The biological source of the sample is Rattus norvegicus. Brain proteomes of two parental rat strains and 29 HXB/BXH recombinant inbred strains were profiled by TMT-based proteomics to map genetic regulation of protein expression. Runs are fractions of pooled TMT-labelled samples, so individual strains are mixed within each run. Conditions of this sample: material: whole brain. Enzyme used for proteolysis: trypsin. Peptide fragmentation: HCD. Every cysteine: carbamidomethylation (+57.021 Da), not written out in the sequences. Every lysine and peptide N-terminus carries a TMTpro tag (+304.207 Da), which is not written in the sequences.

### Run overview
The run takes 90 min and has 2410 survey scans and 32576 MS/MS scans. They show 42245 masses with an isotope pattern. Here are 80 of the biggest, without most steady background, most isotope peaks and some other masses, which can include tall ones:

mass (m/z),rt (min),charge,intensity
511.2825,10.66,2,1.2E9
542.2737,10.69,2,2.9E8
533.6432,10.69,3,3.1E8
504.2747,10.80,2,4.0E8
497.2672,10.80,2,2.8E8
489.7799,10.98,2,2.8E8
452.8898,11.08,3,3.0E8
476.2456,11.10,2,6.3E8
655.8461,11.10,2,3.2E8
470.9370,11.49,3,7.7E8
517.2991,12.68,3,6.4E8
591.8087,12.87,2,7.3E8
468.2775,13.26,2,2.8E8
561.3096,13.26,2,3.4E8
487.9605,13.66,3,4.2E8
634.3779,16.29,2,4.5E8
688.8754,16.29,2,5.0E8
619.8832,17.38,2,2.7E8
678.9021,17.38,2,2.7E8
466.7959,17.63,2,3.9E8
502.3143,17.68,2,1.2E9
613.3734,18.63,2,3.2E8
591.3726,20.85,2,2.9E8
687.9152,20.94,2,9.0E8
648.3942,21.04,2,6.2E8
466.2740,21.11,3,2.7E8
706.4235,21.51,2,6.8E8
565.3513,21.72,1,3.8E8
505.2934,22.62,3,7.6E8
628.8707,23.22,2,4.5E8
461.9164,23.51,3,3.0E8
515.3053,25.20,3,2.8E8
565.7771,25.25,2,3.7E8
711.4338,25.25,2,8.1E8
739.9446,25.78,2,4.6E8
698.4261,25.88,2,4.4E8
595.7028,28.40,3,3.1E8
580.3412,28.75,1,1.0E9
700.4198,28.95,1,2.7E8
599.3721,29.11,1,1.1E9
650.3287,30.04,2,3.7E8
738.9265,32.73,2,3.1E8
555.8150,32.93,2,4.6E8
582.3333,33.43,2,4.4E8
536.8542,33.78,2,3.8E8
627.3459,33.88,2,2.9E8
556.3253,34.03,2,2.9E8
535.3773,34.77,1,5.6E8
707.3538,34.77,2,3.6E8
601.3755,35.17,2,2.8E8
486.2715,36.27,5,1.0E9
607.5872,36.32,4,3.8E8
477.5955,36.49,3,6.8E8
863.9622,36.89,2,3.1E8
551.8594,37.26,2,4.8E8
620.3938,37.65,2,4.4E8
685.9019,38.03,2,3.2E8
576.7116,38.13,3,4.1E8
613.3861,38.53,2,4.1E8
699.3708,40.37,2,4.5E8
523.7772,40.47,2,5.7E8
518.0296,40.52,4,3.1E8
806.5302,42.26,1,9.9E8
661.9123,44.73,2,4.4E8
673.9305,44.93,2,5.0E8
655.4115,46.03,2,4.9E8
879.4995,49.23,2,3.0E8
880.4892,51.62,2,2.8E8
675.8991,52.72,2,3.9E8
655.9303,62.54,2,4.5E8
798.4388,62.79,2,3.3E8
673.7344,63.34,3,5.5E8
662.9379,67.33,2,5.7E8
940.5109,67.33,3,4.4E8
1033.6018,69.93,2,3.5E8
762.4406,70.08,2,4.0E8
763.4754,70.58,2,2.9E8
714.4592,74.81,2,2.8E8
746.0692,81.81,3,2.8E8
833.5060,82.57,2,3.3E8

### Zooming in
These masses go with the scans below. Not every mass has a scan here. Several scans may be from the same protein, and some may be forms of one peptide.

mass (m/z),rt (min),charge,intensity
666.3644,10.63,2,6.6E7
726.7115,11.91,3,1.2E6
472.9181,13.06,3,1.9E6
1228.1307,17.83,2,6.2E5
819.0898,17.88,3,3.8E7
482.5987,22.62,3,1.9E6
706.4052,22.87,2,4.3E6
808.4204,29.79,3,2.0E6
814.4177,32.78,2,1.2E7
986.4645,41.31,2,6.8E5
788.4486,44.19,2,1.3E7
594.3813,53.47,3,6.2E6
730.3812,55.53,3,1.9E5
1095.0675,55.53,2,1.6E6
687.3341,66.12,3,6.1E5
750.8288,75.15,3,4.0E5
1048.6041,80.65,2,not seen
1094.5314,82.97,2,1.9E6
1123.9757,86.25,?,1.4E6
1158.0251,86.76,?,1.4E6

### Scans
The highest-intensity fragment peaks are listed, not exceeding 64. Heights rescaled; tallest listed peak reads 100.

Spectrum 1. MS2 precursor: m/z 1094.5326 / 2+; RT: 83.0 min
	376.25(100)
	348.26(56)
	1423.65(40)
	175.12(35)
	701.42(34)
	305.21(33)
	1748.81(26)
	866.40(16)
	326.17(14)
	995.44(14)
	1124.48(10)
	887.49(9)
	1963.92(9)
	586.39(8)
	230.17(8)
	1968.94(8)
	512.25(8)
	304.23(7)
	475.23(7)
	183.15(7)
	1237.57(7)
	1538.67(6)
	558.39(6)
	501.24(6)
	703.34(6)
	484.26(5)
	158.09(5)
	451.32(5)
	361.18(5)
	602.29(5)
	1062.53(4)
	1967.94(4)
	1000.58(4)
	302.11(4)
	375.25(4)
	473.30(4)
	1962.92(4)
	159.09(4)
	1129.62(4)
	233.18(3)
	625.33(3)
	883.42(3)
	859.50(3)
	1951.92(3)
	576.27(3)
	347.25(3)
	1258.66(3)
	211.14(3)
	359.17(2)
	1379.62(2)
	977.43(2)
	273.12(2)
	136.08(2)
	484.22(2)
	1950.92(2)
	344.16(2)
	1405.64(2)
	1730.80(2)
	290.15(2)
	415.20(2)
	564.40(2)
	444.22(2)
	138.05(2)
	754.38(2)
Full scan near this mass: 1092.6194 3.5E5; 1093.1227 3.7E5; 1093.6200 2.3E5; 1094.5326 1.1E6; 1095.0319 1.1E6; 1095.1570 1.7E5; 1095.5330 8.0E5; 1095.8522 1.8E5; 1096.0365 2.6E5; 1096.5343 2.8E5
Fragment ions: y1 at 175.12; y2 at 290.15; y3 at 361.18; b1 at 376.25; b2 at 473.30; b3 at 586.39; b4 at 701.42; b5 at 887.49; b6 at 1000.58; b7 at 1129.62; b8 at 1258.66; y1-NH3 at 158.09; y2-NH3 at 273.12; y3-NH3 at 344.16; y4-CH4SO at 444.22; y5-CH4SO at 501.24; y6-CH4SO at 602.29; y7-CH4SO at 703.34; y8-CH4SO at 866.40; y9-CH4SO at 995.44; y10-CH4SO at 1124.48; y11-CH4SO at 1237.57; y12-CH4SO at 1423.65; y13-CH4SO at 1538.67; y15-CH4SO at 1748.81; a1 at 348.26; a3 at 558.39; a5 at 859.50; prec-CH4SO 2+ at 1062.53; int. PI-CO at 183.15; int. PI at 211.14; int. DW at 302.11; int. PID at 326.17; int. IDW at 415.20; int. PIDW at 512.25; int. PIDWI at 625.33; int. PIDWIE at 754.38; Imm-Y at 136.08; Imm-W at 159.09; whole tag at 305.21
Likeliest peptide: APIDWIEEYTTGM(+15.99)ADR
P(correct): 0.99

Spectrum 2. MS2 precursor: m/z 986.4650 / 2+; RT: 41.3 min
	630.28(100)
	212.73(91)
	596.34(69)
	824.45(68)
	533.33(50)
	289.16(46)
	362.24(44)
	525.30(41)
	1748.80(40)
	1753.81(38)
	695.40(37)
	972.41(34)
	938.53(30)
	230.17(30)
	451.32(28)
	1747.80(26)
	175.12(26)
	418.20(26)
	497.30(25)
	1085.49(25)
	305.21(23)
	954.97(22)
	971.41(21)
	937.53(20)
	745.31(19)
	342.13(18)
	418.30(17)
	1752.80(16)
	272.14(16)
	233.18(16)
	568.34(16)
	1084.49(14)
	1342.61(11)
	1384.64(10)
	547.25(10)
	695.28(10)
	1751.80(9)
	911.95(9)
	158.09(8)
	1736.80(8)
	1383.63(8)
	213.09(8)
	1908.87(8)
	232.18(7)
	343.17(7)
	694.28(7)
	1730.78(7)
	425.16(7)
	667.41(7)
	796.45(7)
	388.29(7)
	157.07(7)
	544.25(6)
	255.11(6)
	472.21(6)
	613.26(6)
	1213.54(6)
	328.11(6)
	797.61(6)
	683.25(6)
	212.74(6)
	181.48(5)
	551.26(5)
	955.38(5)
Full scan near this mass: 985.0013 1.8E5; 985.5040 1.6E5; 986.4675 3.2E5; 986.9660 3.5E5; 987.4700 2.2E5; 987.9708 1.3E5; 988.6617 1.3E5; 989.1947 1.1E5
Fragment ions: y1 at 175.12; y2 at 289.16; y3 at 418.20; y4 at 547.25; y5 at 694.28; b1 at 362.24; b2 at 525.30; b3 at 596.34; b4 at 695.40; b5 at 824.45; b6 at 937.53; y1-NH3 at 158.09; y2-NH3 at 272.14; y5-CH4SO at 630.28; y6-CH4SO at 745.31; y8-CH4SO at 971.41; y9-CH4SO at 1084.49; y10-CH4SO at 1213.54; y12-CH4SO at 1383.63; a2 at 497.30; a3 at 568.34; a4 at 667.41; a5 at 796.45; int. PED at 342.13; whole tag at 305.21; y12-CH4SO 13C at 1384.64
Likeliest peptide: GYAVELPEDM(+15.99)EENR
P(correct): 0.99

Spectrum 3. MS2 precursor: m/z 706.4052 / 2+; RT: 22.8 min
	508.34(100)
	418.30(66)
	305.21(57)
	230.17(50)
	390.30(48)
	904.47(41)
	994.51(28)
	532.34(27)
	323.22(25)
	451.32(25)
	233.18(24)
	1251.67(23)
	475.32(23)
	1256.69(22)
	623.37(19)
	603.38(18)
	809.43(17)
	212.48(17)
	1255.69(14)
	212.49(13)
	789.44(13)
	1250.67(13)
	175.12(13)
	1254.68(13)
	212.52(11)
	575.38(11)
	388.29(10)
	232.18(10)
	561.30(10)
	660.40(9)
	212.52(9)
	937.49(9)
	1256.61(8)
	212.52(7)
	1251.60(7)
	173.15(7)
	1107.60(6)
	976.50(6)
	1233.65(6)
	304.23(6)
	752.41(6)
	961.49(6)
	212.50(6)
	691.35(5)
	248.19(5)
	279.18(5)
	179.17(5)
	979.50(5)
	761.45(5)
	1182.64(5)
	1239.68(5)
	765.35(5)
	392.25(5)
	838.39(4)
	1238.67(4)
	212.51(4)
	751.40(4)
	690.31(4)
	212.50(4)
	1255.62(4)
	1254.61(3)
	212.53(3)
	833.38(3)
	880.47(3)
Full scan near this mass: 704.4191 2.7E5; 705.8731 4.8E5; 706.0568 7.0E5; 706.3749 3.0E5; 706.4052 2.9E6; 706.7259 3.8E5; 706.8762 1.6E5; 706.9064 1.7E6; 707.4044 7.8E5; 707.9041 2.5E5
Fragment ions: y1 at 451.32; y2 at 508.34; y3 at 623.37; y4 at 752.41; y5 at 809.43; y6 at 880.47; y7 at 937.49; y8 at 994.51; b1 at 418.30; b2 at 475.32; b3 at 532.34; b4 at 603.38; b5 at 660.40; b6 at 789.44; b7 at 904.47; b8 at 961.49; y8-H2O at 976.50; a1 at 390.30; a4 at 575.38; a6 at 761.45; whole tag at 305.21
Likeliest peptide: LGGAGEDGK
P(correct): 0.99

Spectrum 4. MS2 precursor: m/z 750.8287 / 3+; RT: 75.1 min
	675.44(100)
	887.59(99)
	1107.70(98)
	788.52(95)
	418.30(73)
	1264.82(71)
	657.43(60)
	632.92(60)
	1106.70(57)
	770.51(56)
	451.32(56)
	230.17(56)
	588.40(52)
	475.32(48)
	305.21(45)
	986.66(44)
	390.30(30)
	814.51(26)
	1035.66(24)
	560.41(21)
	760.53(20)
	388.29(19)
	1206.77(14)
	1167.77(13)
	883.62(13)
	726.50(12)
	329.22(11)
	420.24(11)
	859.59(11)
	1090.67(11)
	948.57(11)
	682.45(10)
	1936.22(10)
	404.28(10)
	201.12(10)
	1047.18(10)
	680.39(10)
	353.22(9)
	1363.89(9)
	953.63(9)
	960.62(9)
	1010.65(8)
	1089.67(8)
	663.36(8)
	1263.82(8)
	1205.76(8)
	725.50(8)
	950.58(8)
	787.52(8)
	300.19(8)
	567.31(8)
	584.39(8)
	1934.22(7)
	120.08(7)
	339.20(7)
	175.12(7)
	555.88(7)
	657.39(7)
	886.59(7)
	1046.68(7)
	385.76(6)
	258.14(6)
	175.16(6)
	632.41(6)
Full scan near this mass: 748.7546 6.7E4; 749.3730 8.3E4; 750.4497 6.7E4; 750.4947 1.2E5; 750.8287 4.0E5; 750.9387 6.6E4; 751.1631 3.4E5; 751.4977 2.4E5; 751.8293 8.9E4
Fragment ions: y1 at 451.32; y2 at 883.62; y5 2+ at 555.88; y6 at 1167.77; y6 2+ at 584.39; y7 at 1264.82; y7 2+ at 632.92; y8 at 1363.89; y8 2+ at 682.45; b1 at 418.30; b2 at 475.32; b3 at 588.40; b4 at 675.44; b5 at 788.52; b6 at 887.59; b7 at 986.66; b4-H2O at 657.43; b5-H2O at 770.51; a1 at 390.30; a3 at 560.41; a5 at 760.53; a6 at 859.59; int. LS at 201.12; int. GLS at 258.14; int. SLV at 300.19; int. VVPG at 353.22; int. PGGGIK at 814.51; whole tag at 305.21
Likeliest peptide: LGLSLVVPGGGIKK
P(correct): 0.99

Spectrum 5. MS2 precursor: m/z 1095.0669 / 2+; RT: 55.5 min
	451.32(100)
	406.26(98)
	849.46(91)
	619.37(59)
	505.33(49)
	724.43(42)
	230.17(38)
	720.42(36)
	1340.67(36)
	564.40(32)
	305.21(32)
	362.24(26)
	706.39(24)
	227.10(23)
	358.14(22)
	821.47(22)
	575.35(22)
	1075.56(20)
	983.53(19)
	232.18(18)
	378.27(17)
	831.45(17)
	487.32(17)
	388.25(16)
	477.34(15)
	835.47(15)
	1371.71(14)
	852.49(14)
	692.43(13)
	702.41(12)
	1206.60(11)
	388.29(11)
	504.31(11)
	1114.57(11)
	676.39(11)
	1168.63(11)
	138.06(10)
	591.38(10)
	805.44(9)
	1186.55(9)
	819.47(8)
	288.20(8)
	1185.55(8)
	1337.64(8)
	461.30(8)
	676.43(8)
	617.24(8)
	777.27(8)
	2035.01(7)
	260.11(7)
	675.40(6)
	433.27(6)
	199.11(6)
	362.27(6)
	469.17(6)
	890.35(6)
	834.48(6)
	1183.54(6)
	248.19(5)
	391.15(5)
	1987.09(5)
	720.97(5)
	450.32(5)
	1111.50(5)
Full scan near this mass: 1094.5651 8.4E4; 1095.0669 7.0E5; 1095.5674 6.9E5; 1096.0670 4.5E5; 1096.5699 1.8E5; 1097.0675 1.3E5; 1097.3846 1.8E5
Fragment ions: y1 at 451.32; y2 at 564.40; y3 at 724.43; y4 at 852.49; y5 at 983.53; y6 at 1114.57; y8 at 1340.67; b1 at 406.26; b2 at 505.33; b3 at 619.37; b4 at 720.42; b5 at 849.46; b7 at 1075.56; b8 at 1206.60; b9 at 1337.64; y4-H2O at 834.48; y4-NH3 at 835.47; b2-H2O at 487.32; b4-H2O at 702.41; b5-H2O at 831.45; a1 at 378.27; a2 at 477.34; a3 at 591.38; a4 at 692.43; a5 at 821.47; int. EP-CO at 199.11; int. EP at 227.10; int. MQ at 260.11; int. PEM at 358.14; int. MMQ at 391.15; int. PEMMQ at 617.24; int. PEMMQC at 777.27; whole tag at 305.21
Likeliest peptide: TVNTEPEMMQCLK
P(correct): 0.99

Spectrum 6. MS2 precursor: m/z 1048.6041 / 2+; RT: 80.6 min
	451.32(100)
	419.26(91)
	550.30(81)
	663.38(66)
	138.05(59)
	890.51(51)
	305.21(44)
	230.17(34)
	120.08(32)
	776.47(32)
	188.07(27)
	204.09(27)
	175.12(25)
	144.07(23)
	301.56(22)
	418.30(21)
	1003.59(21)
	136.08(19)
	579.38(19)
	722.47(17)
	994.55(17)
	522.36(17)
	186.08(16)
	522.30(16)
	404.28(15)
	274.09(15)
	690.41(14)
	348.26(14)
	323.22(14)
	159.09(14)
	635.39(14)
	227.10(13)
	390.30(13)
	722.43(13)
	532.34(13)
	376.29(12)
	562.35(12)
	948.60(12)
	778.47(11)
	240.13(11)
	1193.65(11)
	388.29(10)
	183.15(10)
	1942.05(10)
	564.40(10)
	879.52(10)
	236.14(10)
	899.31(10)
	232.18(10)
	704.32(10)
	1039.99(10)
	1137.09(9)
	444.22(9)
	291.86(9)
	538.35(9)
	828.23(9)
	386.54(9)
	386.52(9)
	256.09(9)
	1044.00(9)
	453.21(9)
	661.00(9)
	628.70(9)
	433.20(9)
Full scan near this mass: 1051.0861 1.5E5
Fragment ions: y1 at 451.32; y2 at 579.38; y4 at 778.47; y5 at 879.52; y6 at 994.55; b1 at 419.26; b2 at 550.30; b3 at 663.38; b4 at 776.47; b5 at 890.51; b6 at 1003.59; y2-NH3 at 562.35; y3-NH3 at 690.41; a2 at 522.30; a3 at 635.39; whole tag at 305.21
Likeliest peptide: NMLINIVDTAQQK
P(correct): 0.99

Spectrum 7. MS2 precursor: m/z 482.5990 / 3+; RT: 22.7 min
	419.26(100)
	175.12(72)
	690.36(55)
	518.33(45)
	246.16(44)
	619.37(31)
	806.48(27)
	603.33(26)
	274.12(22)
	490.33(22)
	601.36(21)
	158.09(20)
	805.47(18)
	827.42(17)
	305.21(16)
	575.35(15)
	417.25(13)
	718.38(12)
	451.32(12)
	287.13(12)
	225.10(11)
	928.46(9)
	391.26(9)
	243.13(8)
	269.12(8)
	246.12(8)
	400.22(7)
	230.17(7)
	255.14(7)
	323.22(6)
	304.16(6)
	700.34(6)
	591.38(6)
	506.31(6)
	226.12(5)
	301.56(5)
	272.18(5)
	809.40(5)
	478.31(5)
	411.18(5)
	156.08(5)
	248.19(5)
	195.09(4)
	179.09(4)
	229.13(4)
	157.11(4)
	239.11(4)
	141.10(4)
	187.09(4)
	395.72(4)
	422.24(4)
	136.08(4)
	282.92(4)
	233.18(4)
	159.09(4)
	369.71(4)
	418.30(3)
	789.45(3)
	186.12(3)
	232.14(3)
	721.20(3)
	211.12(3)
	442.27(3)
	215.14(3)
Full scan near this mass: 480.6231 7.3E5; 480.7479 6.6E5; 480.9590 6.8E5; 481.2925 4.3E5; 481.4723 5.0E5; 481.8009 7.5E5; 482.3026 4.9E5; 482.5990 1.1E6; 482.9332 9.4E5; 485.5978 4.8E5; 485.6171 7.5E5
Fragment ions: y1 at 175.12; y2 at 304.16; y3 at 417.25; y4 at 603.33; y5 at 690.36; y6 at 827.42; y7 at 928.46; b1 at 419.26; b2 at 518.33; b3 at 619.37; b5 2+ at 422.24; y1-H2O at 157.11; y1-NH3 at 158.09; y2-NH3 at 287.13; y3-NH3 at 400.22; y6-H2O at 809.40; b3-H2O at 601.36; b4-H2O 2+ at 369.71; a1 at 391.26; a2 at 490.33; a3 at 591.38; int. TH-CO at 211.12; int. IE-CO at 215.14; int. HS at 225.10; int. TH at 239.11; int. IE at 243.13; int. SW-CO at 246.12; int. SW at 274.12; int. HSW at 411.18; Imm-W at 159.09; whole tag at 305.21
Likeliest peptide: NVTHSWIER
P(correct): 0.99

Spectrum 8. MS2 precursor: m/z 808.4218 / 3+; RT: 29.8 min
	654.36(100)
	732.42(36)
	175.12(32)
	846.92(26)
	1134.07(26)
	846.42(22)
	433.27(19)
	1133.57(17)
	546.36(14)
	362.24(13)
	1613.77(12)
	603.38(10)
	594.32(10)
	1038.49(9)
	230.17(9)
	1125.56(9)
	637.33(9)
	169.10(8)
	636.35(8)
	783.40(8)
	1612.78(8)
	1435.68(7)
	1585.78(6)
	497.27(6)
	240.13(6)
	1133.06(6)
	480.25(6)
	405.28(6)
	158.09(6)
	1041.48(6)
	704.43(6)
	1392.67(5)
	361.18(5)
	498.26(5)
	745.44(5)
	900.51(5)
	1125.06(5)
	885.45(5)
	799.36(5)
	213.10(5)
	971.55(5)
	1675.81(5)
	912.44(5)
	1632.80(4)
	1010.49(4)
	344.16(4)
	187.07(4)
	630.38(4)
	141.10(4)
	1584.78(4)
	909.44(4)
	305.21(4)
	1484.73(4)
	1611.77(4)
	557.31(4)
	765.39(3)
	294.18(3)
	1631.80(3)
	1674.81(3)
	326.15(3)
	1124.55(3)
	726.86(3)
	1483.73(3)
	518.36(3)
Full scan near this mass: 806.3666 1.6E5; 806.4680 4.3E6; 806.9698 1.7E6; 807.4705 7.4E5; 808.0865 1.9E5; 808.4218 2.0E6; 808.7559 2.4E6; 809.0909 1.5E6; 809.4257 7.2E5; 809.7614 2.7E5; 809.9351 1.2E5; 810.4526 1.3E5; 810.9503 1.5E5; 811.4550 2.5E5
Fragment ions: y1 at 175.12; y3 at 361.18; y5 at 557.31; y6 at 654.36; y7 at 783.40; y8 at 912.44; y9 at 1041.48; y13 2+ at 726.86; y16 2+ at 846.42; b1 at 362.24; b2 at 433.27; b3 at 546.36; b4 at 603.38; b5 at 732.42; b7 at 900.51; b8 at 971.55; b15 2+ at 885.45; y1-NH3 at 158.09; y3-NH3 at 344.16; y6-H2O at 636.35; y6-NH3 at 637.33; y7-H2O at 765.39; y13-NH3 at 1435.68; y16-NH3 at 1674.81; a2 at 405.28; a3 at 518.36; a5 at 704.43; int. PA-CO at 141.10; int. PA at 169.10; int. GE at 187.07; int. PAA at 240.13; int. PPV at 294.18; int. PPVGE at 480.25; whole tag at 305.21; y16 2+ 13C at 846.92; y16-NH3 13C at 1675.81
Likeliest peptide: GAIGEPAAPSAREEEPPVGER
P(correct): 0.99

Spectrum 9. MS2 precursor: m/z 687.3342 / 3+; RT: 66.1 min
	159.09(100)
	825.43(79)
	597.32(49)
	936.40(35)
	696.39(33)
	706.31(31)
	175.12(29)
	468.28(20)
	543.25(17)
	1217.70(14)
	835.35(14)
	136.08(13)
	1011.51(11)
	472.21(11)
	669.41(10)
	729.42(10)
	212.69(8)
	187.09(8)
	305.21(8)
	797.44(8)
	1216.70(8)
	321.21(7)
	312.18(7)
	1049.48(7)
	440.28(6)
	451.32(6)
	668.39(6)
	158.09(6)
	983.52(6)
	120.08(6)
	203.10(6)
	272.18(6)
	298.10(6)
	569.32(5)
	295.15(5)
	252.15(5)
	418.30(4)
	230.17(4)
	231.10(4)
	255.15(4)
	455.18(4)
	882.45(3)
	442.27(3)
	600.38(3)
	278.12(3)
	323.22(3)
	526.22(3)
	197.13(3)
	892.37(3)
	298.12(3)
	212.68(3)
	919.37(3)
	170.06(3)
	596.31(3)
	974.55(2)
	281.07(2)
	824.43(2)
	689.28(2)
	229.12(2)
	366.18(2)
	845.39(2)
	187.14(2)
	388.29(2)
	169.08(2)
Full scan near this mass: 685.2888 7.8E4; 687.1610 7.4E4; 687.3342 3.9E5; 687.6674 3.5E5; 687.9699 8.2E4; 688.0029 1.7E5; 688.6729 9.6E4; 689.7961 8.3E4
Fragment ions: y1 at 175.12; y2 at 312.18; y3 at 472.21; y4 at 543.25; y5 at 706.31; y6 at 835.35; y7 at 936.40; y8 at 1049.48; b1 at 468.28; b2 at 597.32; b3 at 696.39; b4 at 825.43; b5 at 1011.51; y1-NH3 at 158.09; y2-NH3 at 295.15; y3-NH3 at 455.18; y4-NH3 at 526.22; y5-NH3 at 689.28; y7-NH3 at 919.37; a1 at 440.28; a2 at 569.32; a3 at 668.39; a4 at 797.44; a5 at 983.52; int. TE-CO at 203.10; int. EV at 229.12; int. TE at 231.10; int. CH at 298.10; Imm-Y at 136.08; Imm-W at 159.09; whole tag at 305.21
Likeliest peptide: YEVEWITEYACHR
P(correct): 0.99

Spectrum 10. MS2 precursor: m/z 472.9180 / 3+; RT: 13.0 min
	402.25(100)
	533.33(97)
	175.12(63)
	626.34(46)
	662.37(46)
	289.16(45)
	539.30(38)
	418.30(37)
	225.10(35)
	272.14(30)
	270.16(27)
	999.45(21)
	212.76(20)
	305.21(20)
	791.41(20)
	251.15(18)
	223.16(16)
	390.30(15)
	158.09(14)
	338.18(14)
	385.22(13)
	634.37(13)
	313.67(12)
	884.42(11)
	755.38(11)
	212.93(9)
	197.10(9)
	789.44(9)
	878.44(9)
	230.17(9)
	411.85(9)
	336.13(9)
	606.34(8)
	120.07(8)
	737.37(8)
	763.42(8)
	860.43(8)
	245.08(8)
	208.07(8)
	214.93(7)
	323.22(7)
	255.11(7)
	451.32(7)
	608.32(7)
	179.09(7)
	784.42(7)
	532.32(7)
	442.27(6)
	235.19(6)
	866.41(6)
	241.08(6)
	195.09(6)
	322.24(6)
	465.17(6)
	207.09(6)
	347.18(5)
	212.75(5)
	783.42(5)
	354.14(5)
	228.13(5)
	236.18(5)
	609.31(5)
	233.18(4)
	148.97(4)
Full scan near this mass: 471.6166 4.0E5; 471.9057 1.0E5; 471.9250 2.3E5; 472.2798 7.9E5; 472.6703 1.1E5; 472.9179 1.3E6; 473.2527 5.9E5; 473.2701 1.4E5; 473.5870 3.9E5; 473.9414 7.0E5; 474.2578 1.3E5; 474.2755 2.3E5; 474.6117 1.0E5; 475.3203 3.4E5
Fragment ions: y1 at 175.12; y2 at 289.16; y3 at 402.25; y4 at 539.30; y4 2+ at 270.16; y5 at 626.34; y5 2+ at 313.67; y6 at 755.38; y7 at 884.42; y8 at 999.45; b1 at 418.30; b2 at 533.33; b3 at 662.37; b4 at 791.41; b5 at 878.44; y1-NH3 at 158.09; y2-NH3 at 272.14; y3-NH3 at 385.22; y5-H2O at 608.32; y5-NH3 at 609.31; y6-H2O at 737.37; y7-H2O at 866.41; b5-H2O at 860.43; a1 at 390.30; a3 at 634.37; a4 at 763.42; int. SH-CO at 197.10; int. SH-H2O at 207.09; int. HI-CO at 223.16; int. SH at 225.10; int. IN at 228.13; int. DE at 245.08; int. HI at 251.15; int. ESH-H2O at 336.13; int. SHI at 338.18; int. ESH at 354.14; whole tag at 305.21
Likeliest peptide: LDEESHINR
P(correct): 0.99

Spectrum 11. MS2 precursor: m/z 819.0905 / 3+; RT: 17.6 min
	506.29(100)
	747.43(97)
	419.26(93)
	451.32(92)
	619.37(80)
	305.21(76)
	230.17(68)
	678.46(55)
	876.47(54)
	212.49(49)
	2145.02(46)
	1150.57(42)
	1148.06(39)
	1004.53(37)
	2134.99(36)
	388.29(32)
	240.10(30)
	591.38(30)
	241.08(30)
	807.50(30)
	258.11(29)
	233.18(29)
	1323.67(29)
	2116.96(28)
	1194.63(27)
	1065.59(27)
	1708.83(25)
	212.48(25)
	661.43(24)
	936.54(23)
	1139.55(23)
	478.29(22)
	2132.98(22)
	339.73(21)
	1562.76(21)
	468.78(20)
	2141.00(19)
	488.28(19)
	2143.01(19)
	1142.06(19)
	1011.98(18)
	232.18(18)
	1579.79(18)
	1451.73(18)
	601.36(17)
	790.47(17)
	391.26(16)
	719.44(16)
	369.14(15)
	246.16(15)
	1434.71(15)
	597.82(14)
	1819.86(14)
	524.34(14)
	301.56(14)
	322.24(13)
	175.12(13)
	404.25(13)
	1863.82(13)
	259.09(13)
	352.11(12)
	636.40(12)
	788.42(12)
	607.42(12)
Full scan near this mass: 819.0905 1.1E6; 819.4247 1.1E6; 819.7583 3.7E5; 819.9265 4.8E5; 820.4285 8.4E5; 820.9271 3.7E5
Fragment ions: y1 at 451.32; y2 at 607.42; y3 at 678.46; y3 2+ at 339.73; y4 at 807.50; y4 2+ at 404.25; y5 at 936.54; y5 2+ at 468.78; y6 at 1065.59; y7 at 1194.63; y7 2+ at 597.82; y8 at 1323.67; y9 at 1451.73; y10 at 1579.79; y11 at 1708.83; b1 at 419.26; b2 at 506.29; b3 at 619.37; b4 at 747.43; b5 at 876.47; b6 at 1004.53; y3-NH3 at 661.43; y4-NH3 at 790.47; y9-NH3 at 1434.71; y10-NH3 at 1562.76; y12-NH3 at 1819.86; b2-H2O at 488.28; b3-H2O at 601.36; a1 at 391.26; a2 at 478.29; a3 at 591.38; a4 at 719.44; int. QE-H2O at 240.10; int. EE-H2O at 241.08; int. QE at 258.11; int. EE at 259.09; whole tag at 305.21
Likeliest peptide: NSLQEQQEEEEEARK
P(correct): 0.99

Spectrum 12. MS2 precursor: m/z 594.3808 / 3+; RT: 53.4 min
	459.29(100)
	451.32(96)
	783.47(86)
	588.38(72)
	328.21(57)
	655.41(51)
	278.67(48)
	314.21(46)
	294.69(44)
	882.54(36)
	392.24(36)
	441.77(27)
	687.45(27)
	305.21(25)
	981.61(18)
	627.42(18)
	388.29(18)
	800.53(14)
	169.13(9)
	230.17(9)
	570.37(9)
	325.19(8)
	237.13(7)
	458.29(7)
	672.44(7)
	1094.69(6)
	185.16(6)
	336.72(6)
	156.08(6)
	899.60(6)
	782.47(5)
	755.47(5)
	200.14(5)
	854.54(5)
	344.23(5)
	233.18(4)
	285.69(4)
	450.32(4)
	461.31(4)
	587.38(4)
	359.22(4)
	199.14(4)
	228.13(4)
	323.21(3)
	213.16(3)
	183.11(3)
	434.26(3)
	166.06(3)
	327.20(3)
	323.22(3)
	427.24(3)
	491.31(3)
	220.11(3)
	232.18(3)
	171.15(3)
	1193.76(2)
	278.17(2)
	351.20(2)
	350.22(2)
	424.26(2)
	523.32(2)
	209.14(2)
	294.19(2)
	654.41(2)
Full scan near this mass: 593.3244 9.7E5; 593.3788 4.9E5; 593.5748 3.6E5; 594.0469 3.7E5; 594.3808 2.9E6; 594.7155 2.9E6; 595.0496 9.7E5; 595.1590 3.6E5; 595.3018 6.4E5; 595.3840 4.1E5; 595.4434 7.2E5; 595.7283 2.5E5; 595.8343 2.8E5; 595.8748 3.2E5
Fragment ions: y1 at 451.32; y2 at 588.38; y2 2+ at 294.69; y3 at 687.45; y3 2+ at 344.23; y4 at 800.53; y5 at 899.60; b2 at 459.29; b4 at 655.41; b5 at 783.47; b6 at 882.54; b7 at 981.61; b8 at 1094.69; b9 at 1193.76; y2-H2O at 570.37; a4 at 627.42; a5 at 755.47; a6 at 854.54; int. VV-CO at 171.15; int. VL-CO at 185.16; int. VV at 199.14; int. VQ-CO at 200.14; int. VH-CO at 209.14; int. VL at 213.16; int. VQ at 228.13; int. VH at 237.13; int. PVQ at 325.19; int. VQV at 327.20; int. LVH at 350.22; int. PVQV at 424.26; int. PVQVV at 523.32; whole tag at 305.21
Likeliest peptide: PGPVQVVLVHK
P(correct): 0.90

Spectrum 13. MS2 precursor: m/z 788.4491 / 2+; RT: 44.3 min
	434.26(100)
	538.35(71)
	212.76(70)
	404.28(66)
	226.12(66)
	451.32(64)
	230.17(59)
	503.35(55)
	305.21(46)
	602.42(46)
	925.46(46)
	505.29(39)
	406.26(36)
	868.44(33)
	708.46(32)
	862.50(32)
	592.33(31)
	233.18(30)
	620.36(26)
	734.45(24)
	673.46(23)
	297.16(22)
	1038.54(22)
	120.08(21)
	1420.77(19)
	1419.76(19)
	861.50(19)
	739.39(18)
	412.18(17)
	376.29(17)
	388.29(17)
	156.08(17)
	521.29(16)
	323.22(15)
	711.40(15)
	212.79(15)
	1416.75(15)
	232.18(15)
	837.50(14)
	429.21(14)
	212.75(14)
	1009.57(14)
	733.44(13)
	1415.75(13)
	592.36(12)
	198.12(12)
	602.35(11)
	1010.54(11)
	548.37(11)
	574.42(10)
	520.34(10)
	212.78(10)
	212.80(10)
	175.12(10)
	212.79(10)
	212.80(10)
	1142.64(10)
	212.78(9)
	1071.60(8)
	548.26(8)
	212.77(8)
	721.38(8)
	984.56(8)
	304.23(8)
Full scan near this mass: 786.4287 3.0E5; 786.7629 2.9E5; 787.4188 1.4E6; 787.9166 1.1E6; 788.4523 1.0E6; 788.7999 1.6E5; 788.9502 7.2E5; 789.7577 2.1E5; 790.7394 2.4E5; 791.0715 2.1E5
Fragment ions: y1 at 451.32; y2 at 538.35; y4 at 708.46; y5 at 837.50; y6 at 984.56; y7 at 1071.60; y8 at 1142.64; b1 at 434.26; b2 at 505.29; b3 at 592.33; b4 at 739.39; b5 at 868.44; b6 at 925.46; b7 at 1038.54; y2-H2O at 520.34; b4-H2O at 721.38; a1 at 406.26; a4 at 711.40; a7 at 1010.54; Imm-F at 120.08; whole tag at 305.21
Likeliest peptide: EASFEGISK
P(correct): 0.99

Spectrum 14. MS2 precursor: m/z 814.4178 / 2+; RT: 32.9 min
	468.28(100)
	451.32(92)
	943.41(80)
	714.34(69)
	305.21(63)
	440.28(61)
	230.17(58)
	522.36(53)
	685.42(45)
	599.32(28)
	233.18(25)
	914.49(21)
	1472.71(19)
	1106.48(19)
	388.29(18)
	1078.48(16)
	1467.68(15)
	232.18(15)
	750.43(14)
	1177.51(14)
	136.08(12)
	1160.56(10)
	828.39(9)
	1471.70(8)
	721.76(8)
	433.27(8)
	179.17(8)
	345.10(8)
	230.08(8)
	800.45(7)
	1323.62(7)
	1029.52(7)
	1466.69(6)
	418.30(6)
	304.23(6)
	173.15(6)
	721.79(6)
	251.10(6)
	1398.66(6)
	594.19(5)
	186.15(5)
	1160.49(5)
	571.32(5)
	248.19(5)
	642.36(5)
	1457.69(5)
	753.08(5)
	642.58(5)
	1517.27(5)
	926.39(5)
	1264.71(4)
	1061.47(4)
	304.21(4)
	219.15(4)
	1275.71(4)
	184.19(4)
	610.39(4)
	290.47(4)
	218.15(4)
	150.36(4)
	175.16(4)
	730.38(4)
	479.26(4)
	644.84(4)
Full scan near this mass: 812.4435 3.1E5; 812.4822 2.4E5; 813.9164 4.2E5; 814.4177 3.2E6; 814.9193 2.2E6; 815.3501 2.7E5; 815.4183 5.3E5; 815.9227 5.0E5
Fragment ions: y1 at 451.32; y2 at 522.36; y3 at 685.42; y4 at 800.45; y5 at 914.49; y6 at 1029.52; y7 at 1160.56; b1 at 468.28; b2 at 599.32; b3 at 714.34; b4 at 828.39; b5 at 943.41; b6 at 1106.48; b7 at 1177.51; b5-NH3 at 926.39; b7-NH3 at 1160.49; a1 at 440.28; a2 at 571.32; a6 at 1078.48; int. DN at 230.08; int. DND at 345.10; Imm-Y at 136.08; whole tag at 305.21
Likeliest peptide: YMDNDYAK
P(correct): 0.99

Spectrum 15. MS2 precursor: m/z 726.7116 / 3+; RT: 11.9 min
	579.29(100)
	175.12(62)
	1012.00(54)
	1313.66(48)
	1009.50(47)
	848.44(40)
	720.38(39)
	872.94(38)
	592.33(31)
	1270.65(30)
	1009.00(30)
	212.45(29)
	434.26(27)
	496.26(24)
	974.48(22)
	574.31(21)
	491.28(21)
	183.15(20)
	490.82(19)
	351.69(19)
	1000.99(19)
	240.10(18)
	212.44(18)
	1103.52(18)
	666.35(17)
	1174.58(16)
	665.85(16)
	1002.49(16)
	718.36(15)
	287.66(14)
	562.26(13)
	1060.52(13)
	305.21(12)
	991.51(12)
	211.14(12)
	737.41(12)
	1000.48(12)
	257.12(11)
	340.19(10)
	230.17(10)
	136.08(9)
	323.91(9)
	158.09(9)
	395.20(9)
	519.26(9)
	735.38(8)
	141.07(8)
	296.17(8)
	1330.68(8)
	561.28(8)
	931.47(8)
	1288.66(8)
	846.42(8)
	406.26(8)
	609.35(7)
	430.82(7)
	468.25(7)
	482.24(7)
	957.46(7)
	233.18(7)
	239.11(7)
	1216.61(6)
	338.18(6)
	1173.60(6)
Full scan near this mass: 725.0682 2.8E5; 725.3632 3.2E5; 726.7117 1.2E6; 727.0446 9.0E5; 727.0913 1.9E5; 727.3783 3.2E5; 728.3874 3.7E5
Fragment ions: y1 at 175.12; y2 at 338.18; y3 at 395.20; y4 at 482.24; y5 at 579.29; y8 at 991.51; y8 2+ at 496.26; y11 at 1330.68; y11 2+ at 665.85; y15 2+ at 872.94; b1 at 434.26; b2 at 491.28; b3 at 592.33; b4 at 720.38; b5 at 848.44; y1-NH3 at 158.09; y5-H2O at 561.28; y5-NH3 at 562.26; y6-NH3 at 718.36; y7-NH3 at 846.42; y8-NH3 at 974.48; y9-NH3 at 1103.52; y10-NH3 at 1216.61; y11-NH3 at 1313.66; b3-H2O at 574.31; a1 at 406.26; int. PI-CO at 183.15; int. PI at 211.14; int. QQ at 257.12; int. PIE at 340.19; int. QPIE at 468.25; Imm-Y at 136.08; whole tag at 305.21; y11 2+ 13C at 666.35
Likeliest peptide: EGTQQPIEQQRPSGYR
P(correct): 0.99

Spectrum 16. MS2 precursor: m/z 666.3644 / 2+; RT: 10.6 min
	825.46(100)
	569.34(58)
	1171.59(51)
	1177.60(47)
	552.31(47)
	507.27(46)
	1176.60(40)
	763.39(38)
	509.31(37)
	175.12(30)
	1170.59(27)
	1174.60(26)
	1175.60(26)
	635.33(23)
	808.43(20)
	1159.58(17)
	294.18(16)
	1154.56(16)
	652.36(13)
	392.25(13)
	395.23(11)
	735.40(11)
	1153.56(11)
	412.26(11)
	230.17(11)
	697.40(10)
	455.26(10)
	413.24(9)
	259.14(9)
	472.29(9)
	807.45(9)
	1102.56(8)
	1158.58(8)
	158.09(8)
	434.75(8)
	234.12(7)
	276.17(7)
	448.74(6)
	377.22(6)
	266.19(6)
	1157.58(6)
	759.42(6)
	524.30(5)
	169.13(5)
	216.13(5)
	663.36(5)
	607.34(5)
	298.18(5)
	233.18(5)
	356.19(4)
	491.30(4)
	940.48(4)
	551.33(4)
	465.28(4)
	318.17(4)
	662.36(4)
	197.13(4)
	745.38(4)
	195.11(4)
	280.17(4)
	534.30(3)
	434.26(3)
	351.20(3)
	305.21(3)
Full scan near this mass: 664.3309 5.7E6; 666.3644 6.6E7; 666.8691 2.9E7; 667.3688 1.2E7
Fragment ions: y1 at 175.12; y2 at 276.17; y4 at 472.29; y5 at 569.34; y6 at 697.40; y7 at 825.46; y8 at 940.48; b1 at 392.25; b2 at 507.27; b3 at 635.33; b4 at 763.39; y1-NH3 at 158.09; y2-NH3 at 259.14; y4-NH3 at 455.26; y5-H2O at 551.33; y5-NH3 at 552.31; y7-H2O at 807.45; y7-NH3 at 808.43; b4-H2O at 745.38; a3 at 607.34; a4 at 735.40; int. PV-CO at 169.13; int. PP at 195.11; int. PV at 197.13; int. PVT-H2O at 280.17; int. PPV at 294.18; int. PVT at 298.18; int. PPVT at 395.23; whole tag at 305.21
Likeliest peptide: SDQQPPVTR
P(correct): 0.99

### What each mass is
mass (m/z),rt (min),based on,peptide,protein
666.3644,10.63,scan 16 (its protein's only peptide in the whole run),SDQQPPVTR,Inpp4a (rests on one peptide)
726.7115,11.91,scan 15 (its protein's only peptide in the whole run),EGTQQPIEQQRPSGYR,Igsf1 (rests on one peptide)
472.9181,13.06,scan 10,LDEESHINR,Cacna1e
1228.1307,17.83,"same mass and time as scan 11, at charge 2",NSLQEQQEEEEEARK,Myh10
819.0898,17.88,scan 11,NSLQEQQEEEEEARK,Myh10
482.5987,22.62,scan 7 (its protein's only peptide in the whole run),NVTHSWIER,Larp7 (rests on one peptide)
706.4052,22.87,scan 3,LGGAGEDGK,Shank2
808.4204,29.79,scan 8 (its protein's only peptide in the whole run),GAIGEPAAPSAREEEPPVGER,Ccsap (rests on one peptide)
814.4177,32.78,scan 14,YMDNDYAK,Napg
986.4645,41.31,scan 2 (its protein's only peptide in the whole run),GYAVELPEDM(+15.99)EENR,Tdrkh (rests on one peptide)
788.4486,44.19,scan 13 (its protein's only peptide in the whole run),EASFEGISK,Pepd (rests on one peptide)
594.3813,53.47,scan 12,PGPVQVVLVHK,-
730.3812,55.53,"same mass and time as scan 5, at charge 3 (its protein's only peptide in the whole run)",TVNTEPEMMQCLK,Kif21a (rests on one peptide)
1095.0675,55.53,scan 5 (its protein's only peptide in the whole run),TVNTEPEMMQCLK,Kif21a (rests on one peptide)
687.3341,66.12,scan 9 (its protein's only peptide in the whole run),YEVEWITEYACHR,Igf2r (rests on one peptide)
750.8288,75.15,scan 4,LGLSLVVPGGGIKK,Napg
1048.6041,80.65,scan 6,NMLINIVDTAQQK,Shank2
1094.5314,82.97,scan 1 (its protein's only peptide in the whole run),APIDWIEEYTTGM(+15.99)ADR,Alg2 (rests on one peptide)
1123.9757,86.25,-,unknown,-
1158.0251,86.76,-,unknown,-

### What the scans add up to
- Scans 3 and 6: 2 peptides of SH3 and multiple ankyrin repeat domains protein 2 (Shank2, Q9QX74). These scans cover residues 102-110 and 922-934 of its 1474 residues.
- Scans 4 and 14: 2 peptides of Gamma-soluble NSF attachment protein (Napg, A6IXL2). These scans cover residues 261-282 of its 312 residues.